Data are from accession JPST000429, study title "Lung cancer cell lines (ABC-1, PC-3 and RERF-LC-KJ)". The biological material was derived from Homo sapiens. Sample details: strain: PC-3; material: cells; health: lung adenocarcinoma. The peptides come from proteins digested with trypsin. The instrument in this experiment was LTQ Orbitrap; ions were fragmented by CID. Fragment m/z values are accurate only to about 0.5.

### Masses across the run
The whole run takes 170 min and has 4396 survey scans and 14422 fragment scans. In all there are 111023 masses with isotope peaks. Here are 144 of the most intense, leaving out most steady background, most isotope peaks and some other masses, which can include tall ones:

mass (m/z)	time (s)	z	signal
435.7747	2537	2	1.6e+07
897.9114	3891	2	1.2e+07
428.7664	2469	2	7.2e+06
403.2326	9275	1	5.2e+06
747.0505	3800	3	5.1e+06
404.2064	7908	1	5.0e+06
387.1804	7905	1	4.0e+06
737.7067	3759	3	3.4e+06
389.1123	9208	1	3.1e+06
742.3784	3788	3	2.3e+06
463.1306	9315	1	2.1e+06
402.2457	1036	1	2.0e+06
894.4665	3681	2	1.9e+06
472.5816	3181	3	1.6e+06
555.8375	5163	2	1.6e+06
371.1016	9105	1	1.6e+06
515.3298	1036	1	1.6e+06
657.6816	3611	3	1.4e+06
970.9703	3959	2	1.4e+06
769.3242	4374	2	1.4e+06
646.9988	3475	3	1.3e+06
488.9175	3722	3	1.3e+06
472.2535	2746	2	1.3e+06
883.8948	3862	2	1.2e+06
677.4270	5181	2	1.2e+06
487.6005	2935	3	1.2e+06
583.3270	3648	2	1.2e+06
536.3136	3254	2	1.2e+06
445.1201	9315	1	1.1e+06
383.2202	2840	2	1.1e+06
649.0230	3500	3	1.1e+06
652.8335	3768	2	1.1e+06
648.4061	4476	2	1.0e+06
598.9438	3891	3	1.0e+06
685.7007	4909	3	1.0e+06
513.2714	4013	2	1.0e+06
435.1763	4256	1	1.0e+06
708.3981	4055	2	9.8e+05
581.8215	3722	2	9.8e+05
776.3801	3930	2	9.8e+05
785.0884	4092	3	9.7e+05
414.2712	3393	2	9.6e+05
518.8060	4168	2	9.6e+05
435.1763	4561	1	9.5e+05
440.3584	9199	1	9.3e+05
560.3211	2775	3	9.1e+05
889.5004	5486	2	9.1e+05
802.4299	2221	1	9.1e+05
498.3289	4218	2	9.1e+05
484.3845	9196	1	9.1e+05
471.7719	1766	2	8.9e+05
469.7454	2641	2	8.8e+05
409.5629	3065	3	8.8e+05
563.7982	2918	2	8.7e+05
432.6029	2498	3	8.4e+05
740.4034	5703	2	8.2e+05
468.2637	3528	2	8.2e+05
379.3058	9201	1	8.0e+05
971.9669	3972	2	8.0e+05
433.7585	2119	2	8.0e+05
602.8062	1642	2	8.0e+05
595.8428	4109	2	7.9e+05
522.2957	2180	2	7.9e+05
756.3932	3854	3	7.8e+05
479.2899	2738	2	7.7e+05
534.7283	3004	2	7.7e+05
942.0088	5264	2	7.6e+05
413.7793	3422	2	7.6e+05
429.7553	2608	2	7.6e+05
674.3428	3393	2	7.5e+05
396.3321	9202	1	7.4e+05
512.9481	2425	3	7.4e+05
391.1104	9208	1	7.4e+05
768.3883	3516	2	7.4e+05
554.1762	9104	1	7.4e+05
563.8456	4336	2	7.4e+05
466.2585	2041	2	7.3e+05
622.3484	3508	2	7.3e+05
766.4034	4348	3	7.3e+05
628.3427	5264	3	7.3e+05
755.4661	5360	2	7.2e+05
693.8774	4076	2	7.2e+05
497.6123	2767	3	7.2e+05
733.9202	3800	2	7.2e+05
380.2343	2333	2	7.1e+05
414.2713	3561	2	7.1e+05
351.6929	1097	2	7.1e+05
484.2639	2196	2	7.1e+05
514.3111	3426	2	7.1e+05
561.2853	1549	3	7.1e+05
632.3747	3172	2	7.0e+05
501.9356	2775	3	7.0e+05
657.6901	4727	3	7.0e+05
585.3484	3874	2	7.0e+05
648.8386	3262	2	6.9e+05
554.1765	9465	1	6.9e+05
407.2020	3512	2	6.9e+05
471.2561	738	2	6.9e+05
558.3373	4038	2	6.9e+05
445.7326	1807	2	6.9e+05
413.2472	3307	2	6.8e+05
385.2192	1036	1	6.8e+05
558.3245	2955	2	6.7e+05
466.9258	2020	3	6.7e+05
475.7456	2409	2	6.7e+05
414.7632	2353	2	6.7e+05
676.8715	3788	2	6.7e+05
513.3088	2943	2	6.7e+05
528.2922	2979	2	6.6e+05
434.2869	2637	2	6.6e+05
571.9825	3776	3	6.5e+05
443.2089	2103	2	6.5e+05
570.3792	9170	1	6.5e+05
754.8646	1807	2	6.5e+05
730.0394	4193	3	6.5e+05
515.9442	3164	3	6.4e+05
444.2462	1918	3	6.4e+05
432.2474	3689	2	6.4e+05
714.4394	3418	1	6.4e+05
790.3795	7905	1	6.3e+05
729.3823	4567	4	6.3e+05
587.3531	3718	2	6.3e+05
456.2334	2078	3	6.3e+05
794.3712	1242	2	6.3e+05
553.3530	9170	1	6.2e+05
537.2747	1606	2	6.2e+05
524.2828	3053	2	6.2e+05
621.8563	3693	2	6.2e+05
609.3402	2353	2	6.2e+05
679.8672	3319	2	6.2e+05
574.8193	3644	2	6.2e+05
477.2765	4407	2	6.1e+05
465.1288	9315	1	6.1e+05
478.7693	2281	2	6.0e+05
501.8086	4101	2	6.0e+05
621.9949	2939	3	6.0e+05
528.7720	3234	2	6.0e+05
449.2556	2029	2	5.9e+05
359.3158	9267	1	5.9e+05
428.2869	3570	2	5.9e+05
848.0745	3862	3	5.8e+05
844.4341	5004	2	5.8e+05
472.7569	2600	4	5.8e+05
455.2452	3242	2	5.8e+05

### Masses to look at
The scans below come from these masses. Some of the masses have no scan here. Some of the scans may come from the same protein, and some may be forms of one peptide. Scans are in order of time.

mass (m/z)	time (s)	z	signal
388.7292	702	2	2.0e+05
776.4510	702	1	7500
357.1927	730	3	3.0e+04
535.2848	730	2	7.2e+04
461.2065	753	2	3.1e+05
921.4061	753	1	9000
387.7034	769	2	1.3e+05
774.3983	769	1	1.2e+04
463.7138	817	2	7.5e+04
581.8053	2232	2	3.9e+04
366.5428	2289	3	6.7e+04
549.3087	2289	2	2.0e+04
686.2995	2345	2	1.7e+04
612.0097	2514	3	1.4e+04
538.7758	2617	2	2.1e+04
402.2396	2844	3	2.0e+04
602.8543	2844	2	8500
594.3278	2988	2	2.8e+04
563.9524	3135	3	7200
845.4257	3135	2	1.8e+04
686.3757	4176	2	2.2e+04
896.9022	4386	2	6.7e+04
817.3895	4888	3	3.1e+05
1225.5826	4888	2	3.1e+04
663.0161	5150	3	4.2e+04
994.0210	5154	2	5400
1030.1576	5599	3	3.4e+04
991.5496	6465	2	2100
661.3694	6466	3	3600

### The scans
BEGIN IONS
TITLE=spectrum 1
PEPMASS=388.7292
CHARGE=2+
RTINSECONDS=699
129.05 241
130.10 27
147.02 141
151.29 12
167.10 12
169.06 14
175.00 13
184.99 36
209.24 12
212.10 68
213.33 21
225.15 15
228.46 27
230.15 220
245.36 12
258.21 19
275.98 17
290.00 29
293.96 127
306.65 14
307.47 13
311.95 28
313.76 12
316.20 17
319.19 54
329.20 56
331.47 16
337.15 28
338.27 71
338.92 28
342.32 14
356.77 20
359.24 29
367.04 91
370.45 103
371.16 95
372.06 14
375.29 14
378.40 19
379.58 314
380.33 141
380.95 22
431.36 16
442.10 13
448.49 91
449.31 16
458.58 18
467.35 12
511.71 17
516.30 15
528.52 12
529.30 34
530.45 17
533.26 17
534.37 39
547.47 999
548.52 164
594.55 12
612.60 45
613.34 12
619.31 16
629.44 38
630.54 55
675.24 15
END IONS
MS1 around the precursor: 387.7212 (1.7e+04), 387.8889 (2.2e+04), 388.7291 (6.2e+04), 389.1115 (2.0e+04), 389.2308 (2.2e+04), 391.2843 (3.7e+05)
Peak labels: y1 = 147.02; y3 = 319.19; y4 = 448.49; y5 = 547.47; y6++ = 338.27; b2 = 230.15; b3 = 329.20; b6 = 630.54; y1-H2O = 129.05; b2-H2O = 212.10; precursor-H2O++ = 379.58; y4 isotope = 449.31; y5 isotope = 548.52
Proposed peptide: TKVEATK
Probability: 99%
From: Bifunctional glutamate/proline--tRNA ligase (EPRS1, P07814)

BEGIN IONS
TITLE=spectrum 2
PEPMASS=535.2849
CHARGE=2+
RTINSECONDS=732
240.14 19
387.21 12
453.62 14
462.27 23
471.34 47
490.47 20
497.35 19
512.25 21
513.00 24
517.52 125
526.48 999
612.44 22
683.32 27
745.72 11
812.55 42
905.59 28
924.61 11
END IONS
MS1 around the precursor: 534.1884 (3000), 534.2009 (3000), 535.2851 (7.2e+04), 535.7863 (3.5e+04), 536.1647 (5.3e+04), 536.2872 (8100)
Peak labels: y5 = 612.44; y6 = 683.32; y7 = 812.55; b3 = 387.21; b2-H2O = 240.14; b8-H2O = 905.59; a5 = 517.52; precursor-H2O++ = 526.48
Proposed peptide: EKEASHQLK
Probability: 99%
From: Early endosome antigen 1 (EEA1, Q15075)

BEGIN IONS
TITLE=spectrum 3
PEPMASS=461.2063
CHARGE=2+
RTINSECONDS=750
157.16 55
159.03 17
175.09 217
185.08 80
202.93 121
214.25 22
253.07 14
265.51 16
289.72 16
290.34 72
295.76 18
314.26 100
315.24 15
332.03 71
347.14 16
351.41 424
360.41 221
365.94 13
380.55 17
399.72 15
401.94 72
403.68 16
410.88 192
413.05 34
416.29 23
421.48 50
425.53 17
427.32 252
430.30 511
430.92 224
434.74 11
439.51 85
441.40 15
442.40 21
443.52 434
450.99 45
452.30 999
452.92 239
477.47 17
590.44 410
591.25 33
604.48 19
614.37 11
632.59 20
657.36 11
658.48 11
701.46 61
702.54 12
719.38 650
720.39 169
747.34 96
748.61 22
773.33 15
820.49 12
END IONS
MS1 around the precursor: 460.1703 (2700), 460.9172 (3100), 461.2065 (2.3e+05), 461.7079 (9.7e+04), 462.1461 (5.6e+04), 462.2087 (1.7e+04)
Peak labels: y2 = 290.34; y3 = 427.32; y4 = 590.44; y5 = 719.38; y5++ = 360.41; y6++ = 410.88; b2 = 202.93; b3 = 332.03; b6 = 747.34; y1-H2O = 157.16; y5-H2O = 701.46; y5-H2O++ = 351.41; b2-H2O = 185.08; b3-H2O = 314.26; y1 or a2 = 175.09; precursor-H2O++ = 452.30; y4 isotope = 591.25; y5-H2O isotope = 702.54; y5 isotope = 720.39
Proposed peptide: TTEYHDR
Probability: 99%
From: Bifunctional glutamate/proline--tRNA ligase (EPRS1, P07814)

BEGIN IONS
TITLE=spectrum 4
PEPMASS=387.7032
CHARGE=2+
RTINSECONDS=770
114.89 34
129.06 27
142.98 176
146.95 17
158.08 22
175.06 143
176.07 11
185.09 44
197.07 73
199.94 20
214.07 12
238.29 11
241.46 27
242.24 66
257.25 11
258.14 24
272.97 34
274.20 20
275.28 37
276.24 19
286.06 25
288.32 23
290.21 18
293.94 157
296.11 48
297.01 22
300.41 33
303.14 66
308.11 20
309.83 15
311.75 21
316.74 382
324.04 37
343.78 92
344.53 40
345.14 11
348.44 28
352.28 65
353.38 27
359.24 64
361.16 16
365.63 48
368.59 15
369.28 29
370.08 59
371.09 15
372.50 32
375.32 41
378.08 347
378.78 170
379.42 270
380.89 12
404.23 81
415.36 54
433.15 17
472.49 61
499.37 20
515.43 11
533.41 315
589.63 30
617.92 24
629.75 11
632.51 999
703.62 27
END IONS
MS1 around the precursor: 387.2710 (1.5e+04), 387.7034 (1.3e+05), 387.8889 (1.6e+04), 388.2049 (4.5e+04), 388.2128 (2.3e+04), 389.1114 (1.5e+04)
Peak labels: y3 = 404.23; y4 = 533.41; y5 = 632.51; y5++ = 316.74; b2 = 142.98; b3 = 242.24; precursor-H2O++ = 378.78
Proposed peptide: AAVEQEK
Probability: 99%
From: Early endosome antigen 1 (EEA1, Q15075)

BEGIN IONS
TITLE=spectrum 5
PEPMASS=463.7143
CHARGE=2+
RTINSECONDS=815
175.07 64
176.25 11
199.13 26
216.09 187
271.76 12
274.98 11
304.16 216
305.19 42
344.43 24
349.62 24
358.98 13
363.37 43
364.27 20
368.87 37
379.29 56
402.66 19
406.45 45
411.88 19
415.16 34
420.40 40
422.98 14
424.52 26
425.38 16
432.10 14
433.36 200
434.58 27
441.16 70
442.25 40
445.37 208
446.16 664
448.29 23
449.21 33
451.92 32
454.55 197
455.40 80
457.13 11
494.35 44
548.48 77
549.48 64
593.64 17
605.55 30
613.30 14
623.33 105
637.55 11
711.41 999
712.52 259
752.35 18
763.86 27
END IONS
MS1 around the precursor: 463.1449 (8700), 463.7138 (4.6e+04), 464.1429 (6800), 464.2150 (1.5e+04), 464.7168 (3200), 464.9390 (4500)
Peak labels: y1 = 175.07; y2 = 304.16; y3 = 433.36; y4 = 548.48; y5 = 711.41; y6++ = 420.40; b2 = 216.09; b3 = 379.29; b4 = 494.35; b5 = 623.33; b2-NH3 = 199.13; precursor-H2O++ = 454.55; y5 isotope = 712.52
Proposed peptide: SKYDEER
Probability: 99%
From: Early endosome antigen 1 (EEA1, Q15075) (or a close relative)

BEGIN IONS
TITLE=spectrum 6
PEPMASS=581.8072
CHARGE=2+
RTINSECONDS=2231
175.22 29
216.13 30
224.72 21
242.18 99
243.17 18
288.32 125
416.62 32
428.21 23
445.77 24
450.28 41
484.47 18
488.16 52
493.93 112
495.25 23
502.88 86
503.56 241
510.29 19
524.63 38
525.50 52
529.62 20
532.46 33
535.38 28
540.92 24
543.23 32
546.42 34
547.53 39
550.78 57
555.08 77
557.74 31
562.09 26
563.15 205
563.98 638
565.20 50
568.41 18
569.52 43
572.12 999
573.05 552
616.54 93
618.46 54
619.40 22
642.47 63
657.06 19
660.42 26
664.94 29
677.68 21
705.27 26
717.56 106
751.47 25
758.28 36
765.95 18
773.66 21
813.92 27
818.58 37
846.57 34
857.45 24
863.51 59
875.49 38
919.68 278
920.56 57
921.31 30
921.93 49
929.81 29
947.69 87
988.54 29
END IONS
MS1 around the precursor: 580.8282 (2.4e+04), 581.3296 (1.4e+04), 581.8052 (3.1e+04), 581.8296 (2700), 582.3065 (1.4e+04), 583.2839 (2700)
Peak labels: y1 = 175.22; y2 = 288.32; y4 = 503.56; y5 = 616.54; y6 = 717.56; y9++ = 502.88; b6 = 547.53; b7 = 660.42; b9 = 875.49; b10 = 988.54; y9-H2O++ = 493.93; b5-H2O = 428.21; b7-H2O = 642.47; b9-H2O = 857.45
Proposed peptide: ASSEATISQLR
Probability: 99%
From: Early endosome antigen 1 (EEA1, Q15075)

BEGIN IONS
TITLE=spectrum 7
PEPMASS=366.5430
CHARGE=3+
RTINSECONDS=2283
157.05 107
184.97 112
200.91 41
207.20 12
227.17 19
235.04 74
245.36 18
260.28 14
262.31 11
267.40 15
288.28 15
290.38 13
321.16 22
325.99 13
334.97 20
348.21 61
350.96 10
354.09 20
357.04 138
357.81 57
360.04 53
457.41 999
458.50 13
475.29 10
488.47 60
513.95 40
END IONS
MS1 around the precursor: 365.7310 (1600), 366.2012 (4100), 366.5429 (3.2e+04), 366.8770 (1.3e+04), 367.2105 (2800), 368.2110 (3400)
Peak labels: y8++ = 457.41; y9++ = 513.95; b2 = 184.97; a2 or y1-H2O = 157.05
Proposed peptide: ALGHTVRSTR
Probability: 90%
From: Putative protein FAM90A2P (FAM90A2P, Q658T7)

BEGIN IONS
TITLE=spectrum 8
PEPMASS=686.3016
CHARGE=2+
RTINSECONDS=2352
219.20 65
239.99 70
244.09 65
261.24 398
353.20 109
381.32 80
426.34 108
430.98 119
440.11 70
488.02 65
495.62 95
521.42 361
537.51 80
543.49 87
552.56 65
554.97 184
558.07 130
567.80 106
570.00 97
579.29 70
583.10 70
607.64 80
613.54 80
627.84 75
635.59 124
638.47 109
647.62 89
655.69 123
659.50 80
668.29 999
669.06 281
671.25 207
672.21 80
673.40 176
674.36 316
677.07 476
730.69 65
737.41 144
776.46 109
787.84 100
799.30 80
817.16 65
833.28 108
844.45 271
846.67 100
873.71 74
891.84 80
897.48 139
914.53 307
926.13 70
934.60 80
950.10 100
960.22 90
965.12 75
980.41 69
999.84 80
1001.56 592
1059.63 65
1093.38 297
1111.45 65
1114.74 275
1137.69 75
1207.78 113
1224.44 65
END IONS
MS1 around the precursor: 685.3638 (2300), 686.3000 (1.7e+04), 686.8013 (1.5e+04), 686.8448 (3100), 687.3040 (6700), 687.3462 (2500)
Peak labels: y2 = 261.24; y4 = 521.42; y5 = 668.29; y7 = 914.53; y8 = 1001.56; y9 = 1114.74; y9++ = 558.07; b9 = 1111.45; y7-NH3 = 897.48; b8-H2O = 980.41; precursor-H2O++ = 677.07
Proposed peptide: EQLSDMM[Oxidation]M[Oxidation]INK
Probability: 90%
From: Ras GTPase-activating-like protein IQGAP1 (IQGAP1, P46940)

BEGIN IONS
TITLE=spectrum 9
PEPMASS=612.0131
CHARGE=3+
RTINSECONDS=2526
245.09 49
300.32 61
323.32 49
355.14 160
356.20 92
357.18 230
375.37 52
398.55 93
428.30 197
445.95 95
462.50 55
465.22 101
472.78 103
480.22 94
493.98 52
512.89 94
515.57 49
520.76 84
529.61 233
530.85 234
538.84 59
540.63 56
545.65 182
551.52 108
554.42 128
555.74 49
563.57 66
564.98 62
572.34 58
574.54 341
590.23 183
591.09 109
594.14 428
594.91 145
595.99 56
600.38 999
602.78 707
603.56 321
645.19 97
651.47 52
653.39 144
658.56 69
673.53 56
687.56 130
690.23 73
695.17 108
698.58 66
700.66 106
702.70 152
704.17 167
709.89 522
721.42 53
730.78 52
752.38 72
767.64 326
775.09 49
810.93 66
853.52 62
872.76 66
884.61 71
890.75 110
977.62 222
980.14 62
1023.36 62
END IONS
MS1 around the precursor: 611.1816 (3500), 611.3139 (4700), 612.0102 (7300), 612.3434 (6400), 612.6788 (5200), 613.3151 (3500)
Peak labels: y9++ = 465.22; b5 = 590.23; b13++ = 695.17; b5-H2O = 572.34; b10-H2O++ or y10-H2O++ = 520.76; y10++ or b10++ = 529.61; b11++ or y11++ = 594.14
Proposed peptide: ILHLLGQEGPKTTNPSK with an M+1 precursor
Probability: 50%
From: Coatomer subunit gamma-1 (COPG1, Q9Y678), if the peptide is right

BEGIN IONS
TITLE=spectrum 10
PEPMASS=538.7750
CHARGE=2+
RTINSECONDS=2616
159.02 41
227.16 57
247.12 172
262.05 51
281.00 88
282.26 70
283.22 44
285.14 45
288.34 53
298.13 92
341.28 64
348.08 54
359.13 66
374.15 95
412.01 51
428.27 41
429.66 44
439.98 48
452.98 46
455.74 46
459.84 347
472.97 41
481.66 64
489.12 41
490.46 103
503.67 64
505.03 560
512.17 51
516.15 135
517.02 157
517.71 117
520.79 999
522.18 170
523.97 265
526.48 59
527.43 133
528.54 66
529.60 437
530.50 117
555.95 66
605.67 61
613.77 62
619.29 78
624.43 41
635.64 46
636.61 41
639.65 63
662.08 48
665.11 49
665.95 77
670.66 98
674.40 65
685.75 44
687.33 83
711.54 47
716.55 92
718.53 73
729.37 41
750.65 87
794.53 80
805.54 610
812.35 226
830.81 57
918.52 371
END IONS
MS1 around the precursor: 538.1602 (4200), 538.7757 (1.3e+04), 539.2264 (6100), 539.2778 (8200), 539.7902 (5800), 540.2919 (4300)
Peak labels: y2 = 262.05; y5 = 505.03; y7 = 718.53; y8 = 805.54; y9 = 918.52; y9++ = 459.84; b2 = 159.02; b4 = 359.13; b4-H2O = 341.28; precursor-H2O++ = 529.60
Proposed peptide: ASLSRGADGSR
Probability: 55%
From: Metabotropic glutamate receptor 2 (GRM2, Q14416), if the peptide is right

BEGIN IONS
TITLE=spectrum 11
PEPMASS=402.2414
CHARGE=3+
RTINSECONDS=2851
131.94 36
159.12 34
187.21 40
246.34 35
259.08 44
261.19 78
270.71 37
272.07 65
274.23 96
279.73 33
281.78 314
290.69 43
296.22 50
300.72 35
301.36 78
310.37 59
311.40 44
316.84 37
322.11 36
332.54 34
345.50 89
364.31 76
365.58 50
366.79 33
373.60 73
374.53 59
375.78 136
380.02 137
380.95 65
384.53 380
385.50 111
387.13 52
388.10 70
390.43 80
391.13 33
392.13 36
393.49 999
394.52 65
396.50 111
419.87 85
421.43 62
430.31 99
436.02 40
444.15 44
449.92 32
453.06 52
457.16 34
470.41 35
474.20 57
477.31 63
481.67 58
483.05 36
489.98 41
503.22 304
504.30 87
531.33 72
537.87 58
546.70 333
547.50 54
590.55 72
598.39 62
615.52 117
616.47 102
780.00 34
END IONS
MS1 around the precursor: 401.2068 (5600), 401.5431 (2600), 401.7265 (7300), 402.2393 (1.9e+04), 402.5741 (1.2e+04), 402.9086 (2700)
Peak labels: y3 = 301.36; y4 = 430.31; y5++ = 279.73; y6 = 615.52; y8++ = 421.43; y9++ = 489.98; y10++ = 546.70; b3 = 364.31; b5 = 590.55; precursor-H2O+++ = 396.50
Proposed peptide: ILHLLGQEGPK
Probability: 99%
From: Coatomer subunit gamma-1 (COPG1, Q9Y678)

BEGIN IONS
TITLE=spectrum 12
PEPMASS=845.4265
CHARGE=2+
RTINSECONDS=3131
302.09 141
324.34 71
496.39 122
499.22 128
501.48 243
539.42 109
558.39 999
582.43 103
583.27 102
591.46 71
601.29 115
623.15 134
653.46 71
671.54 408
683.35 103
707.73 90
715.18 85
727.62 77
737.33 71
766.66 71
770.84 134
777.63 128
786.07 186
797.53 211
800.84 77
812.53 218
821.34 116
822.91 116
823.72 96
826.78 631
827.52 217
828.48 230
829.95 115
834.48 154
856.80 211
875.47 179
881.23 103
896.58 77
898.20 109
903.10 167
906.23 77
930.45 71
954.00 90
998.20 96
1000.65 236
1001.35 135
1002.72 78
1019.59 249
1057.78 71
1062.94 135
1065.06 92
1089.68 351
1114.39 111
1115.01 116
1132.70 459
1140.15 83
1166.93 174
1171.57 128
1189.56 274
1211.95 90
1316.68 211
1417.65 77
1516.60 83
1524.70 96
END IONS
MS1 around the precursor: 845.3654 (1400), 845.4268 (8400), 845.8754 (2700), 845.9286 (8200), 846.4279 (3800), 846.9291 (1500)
Peak labels: y4 = 501.48; y5 = 558.39; y6 = 671.54; y9 = 1002.72; y10 = 1089.68; y12 = 1316.68; y13 = 1417.65; b6 = 601.29; b10 = 1019.59; b11 = 1132.70; b12 = 1189.56; y6-H2O = 653.46; b12-H2O or y11-NH3 = 1171.57
Proposed peptide: NSATQVSTMVLGPEQK
Probability: 99%
From: Isoform 3 of Natural resistance-associated macrophage protein 2 (SLC11A2, P49281-3)

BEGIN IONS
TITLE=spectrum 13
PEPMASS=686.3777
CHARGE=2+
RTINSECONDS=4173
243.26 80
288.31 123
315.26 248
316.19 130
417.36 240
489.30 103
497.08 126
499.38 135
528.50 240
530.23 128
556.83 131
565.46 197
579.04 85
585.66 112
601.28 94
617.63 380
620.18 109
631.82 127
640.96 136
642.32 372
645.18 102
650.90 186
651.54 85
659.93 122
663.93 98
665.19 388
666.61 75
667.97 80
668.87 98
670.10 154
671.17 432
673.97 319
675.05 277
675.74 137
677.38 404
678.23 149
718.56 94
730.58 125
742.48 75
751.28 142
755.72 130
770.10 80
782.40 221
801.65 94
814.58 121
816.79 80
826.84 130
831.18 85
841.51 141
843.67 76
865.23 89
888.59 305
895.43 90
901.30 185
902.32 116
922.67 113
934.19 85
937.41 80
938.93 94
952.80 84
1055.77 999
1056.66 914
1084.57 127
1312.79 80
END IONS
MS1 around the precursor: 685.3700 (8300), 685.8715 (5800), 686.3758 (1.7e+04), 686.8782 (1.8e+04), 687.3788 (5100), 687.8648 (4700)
Peak labels: y2 = 288.31; y3 = 417.36; y5 = 617.63; y6 = 730.58; y7 = 801.65; y8 = 888.59; y10++ = 565.46; b2 = 243.26; b6 = 642.32; b7 = 755.72; b10 = 1084.57; b9-H2O = 937.41; precursor-H2O++ = 677.38
Proposed peptide: LELQSALEAEIR
Probability: 99%
From: Serine/threonine-protein kinase MRCK gamma (CDC42BPG, Q6DT37) (or a close relative)

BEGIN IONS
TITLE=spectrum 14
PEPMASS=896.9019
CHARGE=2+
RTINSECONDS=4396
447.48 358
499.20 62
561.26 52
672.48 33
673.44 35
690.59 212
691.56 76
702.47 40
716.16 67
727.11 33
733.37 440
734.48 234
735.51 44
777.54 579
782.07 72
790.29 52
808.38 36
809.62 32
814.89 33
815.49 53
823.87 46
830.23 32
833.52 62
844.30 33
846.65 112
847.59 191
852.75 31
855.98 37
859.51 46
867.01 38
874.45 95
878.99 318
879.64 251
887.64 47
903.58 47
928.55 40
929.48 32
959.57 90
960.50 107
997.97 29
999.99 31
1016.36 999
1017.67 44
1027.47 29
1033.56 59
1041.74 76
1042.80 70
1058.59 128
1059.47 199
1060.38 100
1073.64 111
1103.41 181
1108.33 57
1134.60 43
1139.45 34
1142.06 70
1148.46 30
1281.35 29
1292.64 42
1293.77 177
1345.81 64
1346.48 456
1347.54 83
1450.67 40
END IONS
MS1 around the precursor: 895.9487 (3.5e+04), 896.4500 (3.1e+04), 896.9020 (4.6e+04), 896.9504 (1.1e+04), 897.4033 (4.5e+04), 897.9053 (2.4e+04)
Peak labels: y5 = 561.26; y7 = 733.37; y8 = 790.29; y9 = 903.58; y10 = 960.50; b11 = 1059.47; y15-NH3 = 1450.67; b8-NH3 = 815.49; y7 isotope = 734.48; b11 isotope = 1060.38
Proposed peptide: RPASM[Oxidation]GSEGLGGDADPMK with an M+1 precursor
Probability: 25%
Could also be: PASM[Oxidation]GSEGLGGDADPMKR with an M+1 precursor (prob. 5%)
The fragments do not clearly separate these candidates.
From: Serine/threonine-protein kinase MRCK gamma (CDC42BPG, Q6DT37), if the peptide is right

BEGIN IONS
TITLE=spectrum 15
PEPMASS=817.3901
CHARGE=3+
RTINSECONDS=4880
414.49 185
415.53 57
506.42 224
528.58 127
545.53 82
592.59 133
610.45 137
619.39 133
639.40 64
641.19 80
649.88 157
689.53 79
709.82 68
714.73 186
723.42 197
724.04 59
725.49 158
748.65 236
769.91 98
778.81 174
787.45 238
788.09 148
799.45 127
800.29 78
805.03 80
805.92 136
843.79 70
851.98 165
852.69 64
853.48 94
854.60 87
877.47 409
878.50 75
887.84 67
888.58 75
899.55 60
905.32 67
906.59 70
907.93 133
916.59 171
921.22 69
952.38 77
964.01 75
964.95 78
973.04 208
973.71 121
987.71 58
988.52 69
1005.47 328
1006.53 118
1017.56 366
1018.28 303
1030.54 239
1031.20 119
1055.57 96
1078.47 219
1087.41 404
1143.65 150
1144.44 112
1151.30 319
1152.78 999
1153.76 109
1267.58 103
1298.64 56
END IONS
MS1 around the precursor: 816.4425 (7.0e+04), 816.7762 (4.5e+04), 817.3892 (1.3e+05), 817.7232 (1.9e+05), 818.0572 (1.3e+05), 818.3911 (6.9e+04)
Peak labels: y4 = 506.42; y5 = 619.39; y6 = 748.65; y7 = 877.47; y8 = 1005.47; y10 = 1267.58; y13++ = 799.45; y15++ = 921.22; b5 = 610.45; b6 = 725.49; b7 = 853.48; b9 = 1055.57; b9++ = 528.58; b10++ = 592.59; b11 = 1298.64; b11++ = 649.88; b12++ = 723.42; b13++ = 787.45; b14++ = 851.98; b15++ = 916.59; b16++ = 973.04; b17++ = 1030.54; b18++ = 1087.41; y8-NH3 = 988.52; y11-H2O++ = 689.53; b16-H2O++ = 964.01; y9 or b19++ = 1152.78; y7 isotope = 878.50; y8 isotope = 1006.53
Proposed peptide: FVHLLDQSDQDFQEELDLMK
Probability: 99%
From: Ras GTPase-activating-like protein IQGAP1 (IQGAP1, P46940)

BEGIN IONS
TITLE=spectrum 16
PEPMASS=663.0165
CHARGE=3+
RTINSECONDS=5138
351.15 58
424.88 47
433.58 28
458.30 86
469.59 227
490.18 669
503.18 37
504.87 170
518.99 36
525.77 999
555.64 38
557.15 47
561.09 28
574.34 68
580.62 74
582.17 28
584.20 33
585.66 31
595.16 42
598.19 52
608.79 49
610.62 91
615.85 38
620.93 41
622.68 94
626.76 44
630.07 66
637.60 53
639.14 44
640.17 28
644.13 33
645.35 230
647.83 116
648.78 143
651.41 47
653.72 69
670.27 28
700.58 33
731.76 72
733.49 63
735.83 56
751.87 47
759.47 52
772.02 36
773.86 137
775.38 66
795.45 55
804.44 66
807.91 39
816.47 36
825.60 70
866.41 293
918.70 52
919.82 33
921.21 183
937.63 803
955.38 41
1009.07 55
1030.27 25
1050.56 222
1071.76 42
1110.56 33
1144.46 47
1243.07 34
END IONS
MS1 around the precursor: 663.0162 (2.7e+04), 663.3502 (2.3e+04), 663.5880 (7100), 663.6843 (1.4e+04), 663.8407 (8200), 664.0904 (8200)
Peak labels: b5 = 622.68; b16++ = 921.21; y8++ or b8++ = 469.59; b9++ or y9++ = 525.77; b9 or y9 = 1050.56
Proposed peptide: LEHIEEVSLFGKSELEK
Probability: 90%
From: Centrosomal protein of 135 kDa (CEP135, Q66GS9)

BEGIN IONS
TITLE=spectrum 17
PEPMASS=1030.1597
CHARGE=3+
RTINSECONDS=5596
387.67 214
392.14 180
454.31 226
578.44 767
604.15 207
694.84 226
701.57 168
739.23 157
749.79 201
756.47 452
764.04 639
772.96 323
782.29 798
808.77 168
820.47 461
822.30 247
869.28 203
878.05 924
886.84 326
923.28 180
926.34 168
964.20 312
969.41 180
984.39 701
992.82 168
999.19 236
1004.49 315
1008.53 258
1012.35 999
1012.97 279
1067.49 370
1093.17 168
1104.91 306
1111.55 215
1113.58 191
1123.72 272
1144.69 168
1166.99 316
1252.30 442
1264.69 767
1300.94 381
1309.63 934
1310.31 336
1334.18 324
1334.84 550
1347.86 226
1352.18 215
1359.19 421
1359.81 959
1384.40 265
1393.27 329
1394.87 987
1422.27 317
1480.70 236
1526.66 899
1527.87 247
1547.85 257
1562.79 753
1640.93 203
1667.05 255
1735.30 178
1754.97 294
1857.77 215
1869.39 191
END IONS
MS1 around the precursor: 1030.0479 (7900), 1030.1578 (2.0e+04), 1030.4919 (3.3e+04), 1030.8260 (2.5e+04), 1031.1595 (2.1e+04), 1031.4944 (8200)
Peak labels: -
Proposed peptide: unassigned

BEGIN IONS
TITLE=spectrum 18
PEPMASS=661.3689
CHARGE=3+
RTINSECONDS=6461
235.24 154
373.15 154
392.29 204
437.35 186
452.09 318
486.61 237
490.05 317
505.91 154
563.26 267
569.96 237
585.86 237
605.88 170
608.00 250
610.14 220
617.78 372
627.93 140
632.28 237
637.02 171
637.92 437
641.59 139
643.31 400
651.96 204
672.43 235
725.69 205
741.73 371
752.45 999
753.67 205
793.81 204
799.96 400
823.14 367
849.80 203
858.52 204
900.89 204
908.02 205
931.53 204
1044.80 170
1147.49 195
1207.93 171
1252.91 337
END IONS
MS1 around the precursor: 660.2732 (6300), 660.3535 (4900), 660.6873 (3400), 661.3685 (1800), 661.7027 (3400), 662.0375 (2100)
Peak labels: y8 = 858.52; y9++ = 486.61; y11++ = 585.86; b12++ = 563.26; b13-H2O++ = 617.78; y6 or b7 = 643.31
Proposed peptide: EANSSPGLGTPLKSPSLAKK
Probability: 90%
From: PDZ domain-containing protein 2 (PDZD2, O15018)

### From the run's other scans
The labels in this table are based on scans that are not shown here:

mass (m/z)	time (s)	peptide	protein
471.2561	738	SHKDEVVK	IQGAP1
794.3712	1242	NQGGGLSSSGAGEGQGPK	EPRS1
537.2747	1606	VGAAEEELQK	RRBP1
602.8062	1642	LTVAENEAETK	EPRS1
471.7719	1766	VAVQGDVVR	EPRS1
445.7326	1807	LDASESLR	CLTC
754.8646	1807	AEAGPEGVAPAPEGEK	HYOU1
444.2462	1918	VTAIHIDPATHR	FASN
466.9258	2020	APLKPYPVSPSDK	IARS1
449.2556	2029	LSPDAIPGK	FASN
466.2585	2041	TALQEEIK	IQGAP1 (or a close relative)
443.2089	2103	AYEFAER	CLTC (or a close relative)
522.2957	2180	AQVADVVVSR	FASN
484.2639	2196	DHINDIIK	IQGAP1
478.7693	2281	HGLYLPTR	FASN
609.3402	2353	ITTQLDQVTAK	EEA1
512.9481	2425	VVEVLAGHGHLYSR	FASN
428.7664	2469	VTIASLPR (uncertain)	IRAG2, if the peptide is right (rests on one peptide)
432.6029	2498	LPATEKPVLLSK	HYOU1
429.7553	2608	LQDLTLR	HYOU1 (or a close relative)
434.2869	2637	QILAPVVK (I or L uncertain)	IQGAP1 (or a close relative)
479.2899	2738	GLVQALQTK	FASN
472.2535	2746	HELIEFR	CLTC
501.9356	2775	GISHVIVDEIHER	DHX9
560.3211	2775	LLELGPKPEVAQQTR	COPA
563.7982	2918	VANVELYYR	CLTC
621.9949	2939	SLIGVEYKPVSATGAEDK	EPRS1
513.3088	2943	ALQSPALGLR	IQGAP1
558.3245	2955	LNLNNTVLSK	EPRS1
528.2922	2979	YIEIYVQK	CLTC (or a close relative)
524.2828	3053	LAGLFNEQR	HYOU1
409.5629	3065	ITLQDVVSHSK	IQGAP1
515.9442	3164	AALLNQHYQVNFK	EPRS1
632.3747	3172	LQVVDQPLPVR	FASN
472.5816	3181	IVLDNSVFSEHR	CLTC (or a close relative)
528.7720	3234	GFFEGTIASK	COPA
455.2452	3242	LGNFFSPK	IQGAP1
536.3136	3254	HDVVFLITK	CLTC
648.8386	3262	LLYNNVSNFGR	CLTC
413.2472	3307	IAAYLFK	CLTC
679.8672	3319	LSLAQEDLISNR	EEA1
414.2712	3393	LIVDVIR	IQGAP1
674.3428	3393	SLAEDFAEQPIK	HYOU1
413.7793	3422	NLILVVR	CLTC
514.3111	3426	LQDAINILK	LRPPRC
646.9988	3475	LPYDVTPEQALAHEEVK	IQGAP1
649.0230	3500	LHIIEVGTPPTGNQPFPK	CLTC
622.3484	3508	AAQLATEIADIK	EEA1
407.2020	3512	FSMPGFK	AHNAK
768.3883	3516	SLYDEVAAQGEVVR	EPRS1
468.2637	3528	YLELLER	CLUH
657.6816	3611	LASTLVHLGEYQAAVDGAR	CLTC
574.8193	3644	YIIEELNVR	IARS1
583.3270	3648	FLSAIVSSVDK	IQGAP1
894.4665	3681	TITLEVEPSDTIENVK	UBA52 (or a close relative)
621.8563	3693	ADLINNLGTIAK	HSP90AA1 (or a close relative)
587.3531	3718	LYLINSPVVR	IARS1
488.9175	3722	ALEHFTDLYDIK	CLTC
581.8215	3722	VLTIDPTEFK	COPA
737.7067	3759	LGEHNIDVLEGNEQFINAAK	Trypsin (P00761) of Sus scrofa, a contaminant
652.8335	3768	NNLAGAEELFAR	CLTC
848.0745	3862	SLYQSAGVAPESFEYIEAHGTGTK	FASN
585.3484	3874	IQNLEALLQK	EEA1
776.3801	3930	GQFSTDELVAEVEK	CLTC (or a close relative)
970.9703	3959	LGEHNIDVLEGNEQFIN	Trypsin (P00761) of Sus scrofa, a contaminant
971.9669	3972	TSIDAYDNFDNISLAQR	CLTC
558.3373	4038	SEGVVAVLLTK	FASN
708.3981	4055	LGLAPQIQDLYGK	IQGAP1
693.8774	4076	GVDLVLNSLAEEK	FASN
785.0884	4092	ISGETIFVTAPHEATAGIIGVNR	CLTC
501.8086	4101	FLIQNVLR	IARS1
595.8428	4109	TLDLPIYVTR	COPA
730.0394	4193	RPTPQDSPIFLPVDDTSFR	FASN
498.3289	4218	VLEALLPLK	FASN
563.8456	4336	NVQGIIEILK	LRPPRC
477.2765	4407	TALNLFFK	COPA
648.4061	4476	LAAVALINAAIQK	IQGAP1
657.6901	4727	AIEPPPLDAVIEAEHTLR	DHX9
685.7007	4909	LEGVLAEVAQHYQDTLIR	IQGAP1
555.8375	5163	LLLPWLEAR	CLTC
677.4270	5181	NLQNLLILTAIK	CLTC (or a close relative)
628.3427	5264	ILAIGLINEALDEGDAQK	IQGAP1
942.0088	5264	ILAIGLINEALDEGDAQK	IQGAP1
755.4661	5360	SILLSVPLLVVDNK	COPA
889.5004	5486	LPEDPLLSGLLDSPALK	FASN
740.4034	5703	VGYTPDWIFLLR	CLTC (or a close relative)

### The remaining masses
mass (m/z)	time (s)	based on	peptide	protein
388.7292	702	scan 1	TKVEATK	EPRS1
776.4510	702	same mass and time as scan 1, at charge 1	TKVEATK	EPRS1
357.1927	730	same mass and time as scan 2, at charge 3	EKEASHQLK	EEA1
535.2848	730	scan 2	EKEASHQLK	EEA1
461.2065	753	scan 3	TTEYHDR	EPRS1
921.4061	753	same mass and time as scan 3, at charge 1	TTEYHDR	EPRS1
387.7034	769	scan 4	AAVEQEK	EEA1
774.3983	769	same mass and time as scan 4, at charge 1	AAVEQEK	EEA1
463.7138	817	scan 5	SKYDEER	EEA1 (or a close relative)
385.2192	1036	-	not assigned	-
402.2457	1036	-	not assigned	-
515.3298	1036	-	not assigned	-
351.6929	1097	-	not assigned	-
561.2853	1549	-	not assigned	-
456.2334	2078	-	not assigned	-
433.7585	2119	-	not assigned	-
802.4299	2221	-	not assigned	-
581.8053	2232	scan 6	ASSEATISQLR	EEA1
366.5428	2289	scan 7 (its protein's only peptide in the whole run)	ALGHTVRSTR	FAM90A2P (rests on one peptide)
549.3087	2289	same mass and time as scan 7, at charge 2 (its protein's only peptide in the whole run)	ALGHTVRSTR	FAM90A2P (rests on one peptide)
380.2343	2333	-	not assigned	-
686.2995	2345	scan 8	EQLSDMM[Oxidation]M[Oxidation]INK	IQGAP1
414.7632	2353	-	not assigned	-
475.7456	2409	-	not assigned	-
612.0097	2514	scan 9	ILHLLGQEGPKTTNPSK with an M+1 precursor (only a guess)	COPG1, if the peptide is right
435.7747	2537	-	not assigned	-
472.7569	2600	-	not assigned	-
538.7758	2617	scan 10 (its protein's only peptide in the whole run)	ASLSRGADGSR (uncertain)	GRM2, if the peptide is right (rests on one peptide)
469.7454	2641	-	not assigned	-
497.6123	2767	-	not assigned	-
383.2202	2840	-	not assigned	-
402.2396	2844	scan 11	ILHLLGQEGPK	COPG1
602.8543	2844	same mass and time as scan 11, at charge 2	ILHLLGQEGPK	COPG1
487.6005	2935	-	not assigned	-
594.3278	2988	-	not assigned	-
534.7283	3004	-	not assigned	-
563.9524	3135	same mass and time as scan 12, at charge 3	NSATQVSTMVLGPEQK	SLC11A2
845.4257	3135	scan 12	NSATQVSTMVLGPEQK	SLC11A2
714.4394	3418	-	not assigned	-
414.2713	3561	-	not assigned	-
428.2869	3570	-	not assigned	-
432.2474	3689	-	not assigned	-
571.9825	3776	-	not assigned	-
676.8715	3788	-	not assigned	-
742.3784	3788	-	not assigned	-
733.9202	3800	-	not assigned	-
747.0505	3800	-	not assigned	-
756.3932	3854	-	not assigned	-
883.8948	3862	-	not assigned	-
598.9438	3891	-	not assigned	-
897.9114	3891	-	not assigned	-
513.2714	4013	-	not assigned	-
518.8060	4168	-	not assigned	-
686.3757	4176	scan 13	LELQSALEAEIR	CDC42BPG (or a close relative)
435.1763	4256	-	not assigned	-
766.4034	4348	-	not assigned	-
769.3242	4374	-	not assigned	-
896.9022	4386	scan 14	RPASM[Oxidation]GSEGLGGDADPMK with an M+1 precursor (only a guess)	CDC42BPG, if the peptide is right
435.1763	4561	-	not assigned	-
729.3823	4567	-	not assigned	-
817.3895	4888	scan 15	FVHLLDQSDQDFQEELDLMK	IQGAP1
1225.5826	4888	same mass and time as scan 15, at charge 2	FVHLLDQSDQDFQEELDLMK	IQGAP1
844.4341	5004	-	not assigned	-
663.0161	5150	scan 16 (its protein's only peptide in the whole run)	LEHIEEVSLFGKSELEK	CEP135 (rests on one peptide)
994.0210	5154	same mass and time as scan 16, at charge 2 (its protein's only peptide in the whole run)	LEHIEEVSLFGKSELEK	CEP135 (rests on one peptide)
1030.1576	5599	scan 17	not assigned	-
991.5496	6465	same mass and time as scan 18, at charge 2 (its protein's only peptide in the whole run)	EANSSPGLGTPLKSPSLAKK	PDZD2 (rests on one peptide)
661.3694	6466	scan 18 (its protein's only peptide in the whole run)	EANSSPGLGTPLKSPSLAKK	PDZD2 (rests on one peptide)
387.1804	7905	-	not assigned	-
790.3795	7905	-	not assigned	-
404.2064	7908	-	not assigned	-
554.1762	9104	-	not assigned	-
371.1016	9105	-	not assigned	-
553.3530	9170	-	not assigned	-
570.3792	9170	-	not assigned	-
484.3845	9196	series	likely a PEG-type polymer or detergent, one of a series 44.026 Da apart in neutral mass	-
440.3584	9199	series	likely a PEG-type polymer or detergent, one of a series 44.026 Da apart in neutral mass	-
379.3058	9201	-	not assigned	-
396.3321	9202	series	likely a PEG-type polymer or detergent, one of a series 44.026 Da apart in neutral mass	-
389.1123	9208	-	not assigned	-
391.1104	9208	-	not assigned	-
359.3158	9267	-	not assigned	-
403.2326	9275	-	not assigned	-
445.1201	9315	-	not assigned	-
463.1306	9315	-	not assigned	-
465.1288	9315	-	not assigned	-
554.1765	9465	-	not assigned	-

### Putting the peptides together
- Scans 1 and 3: 2 peptides of Bifunctional glutamate/proline--tRNA ligase (EPRS1, P07814). These scans cover residues 396-402 and 719-725 of its 1512 residues.
- Scans 2, 4, 5 and 6: 4 peptides of Early endosome antigen 1 (EEA1, Q15075). These scans cover residues 177-183, 263-273, 922-930 and 1184-1190 of its 1411 residues. 1 of the peptides could also come from a close relative.
- Scans 8 and 15: 2 peptides of Ras GTPase-activating-like protein IQGAP1 (IQGAP1, P46940). These scans cover residues 872-891 and 943-953 of its 1657 residues.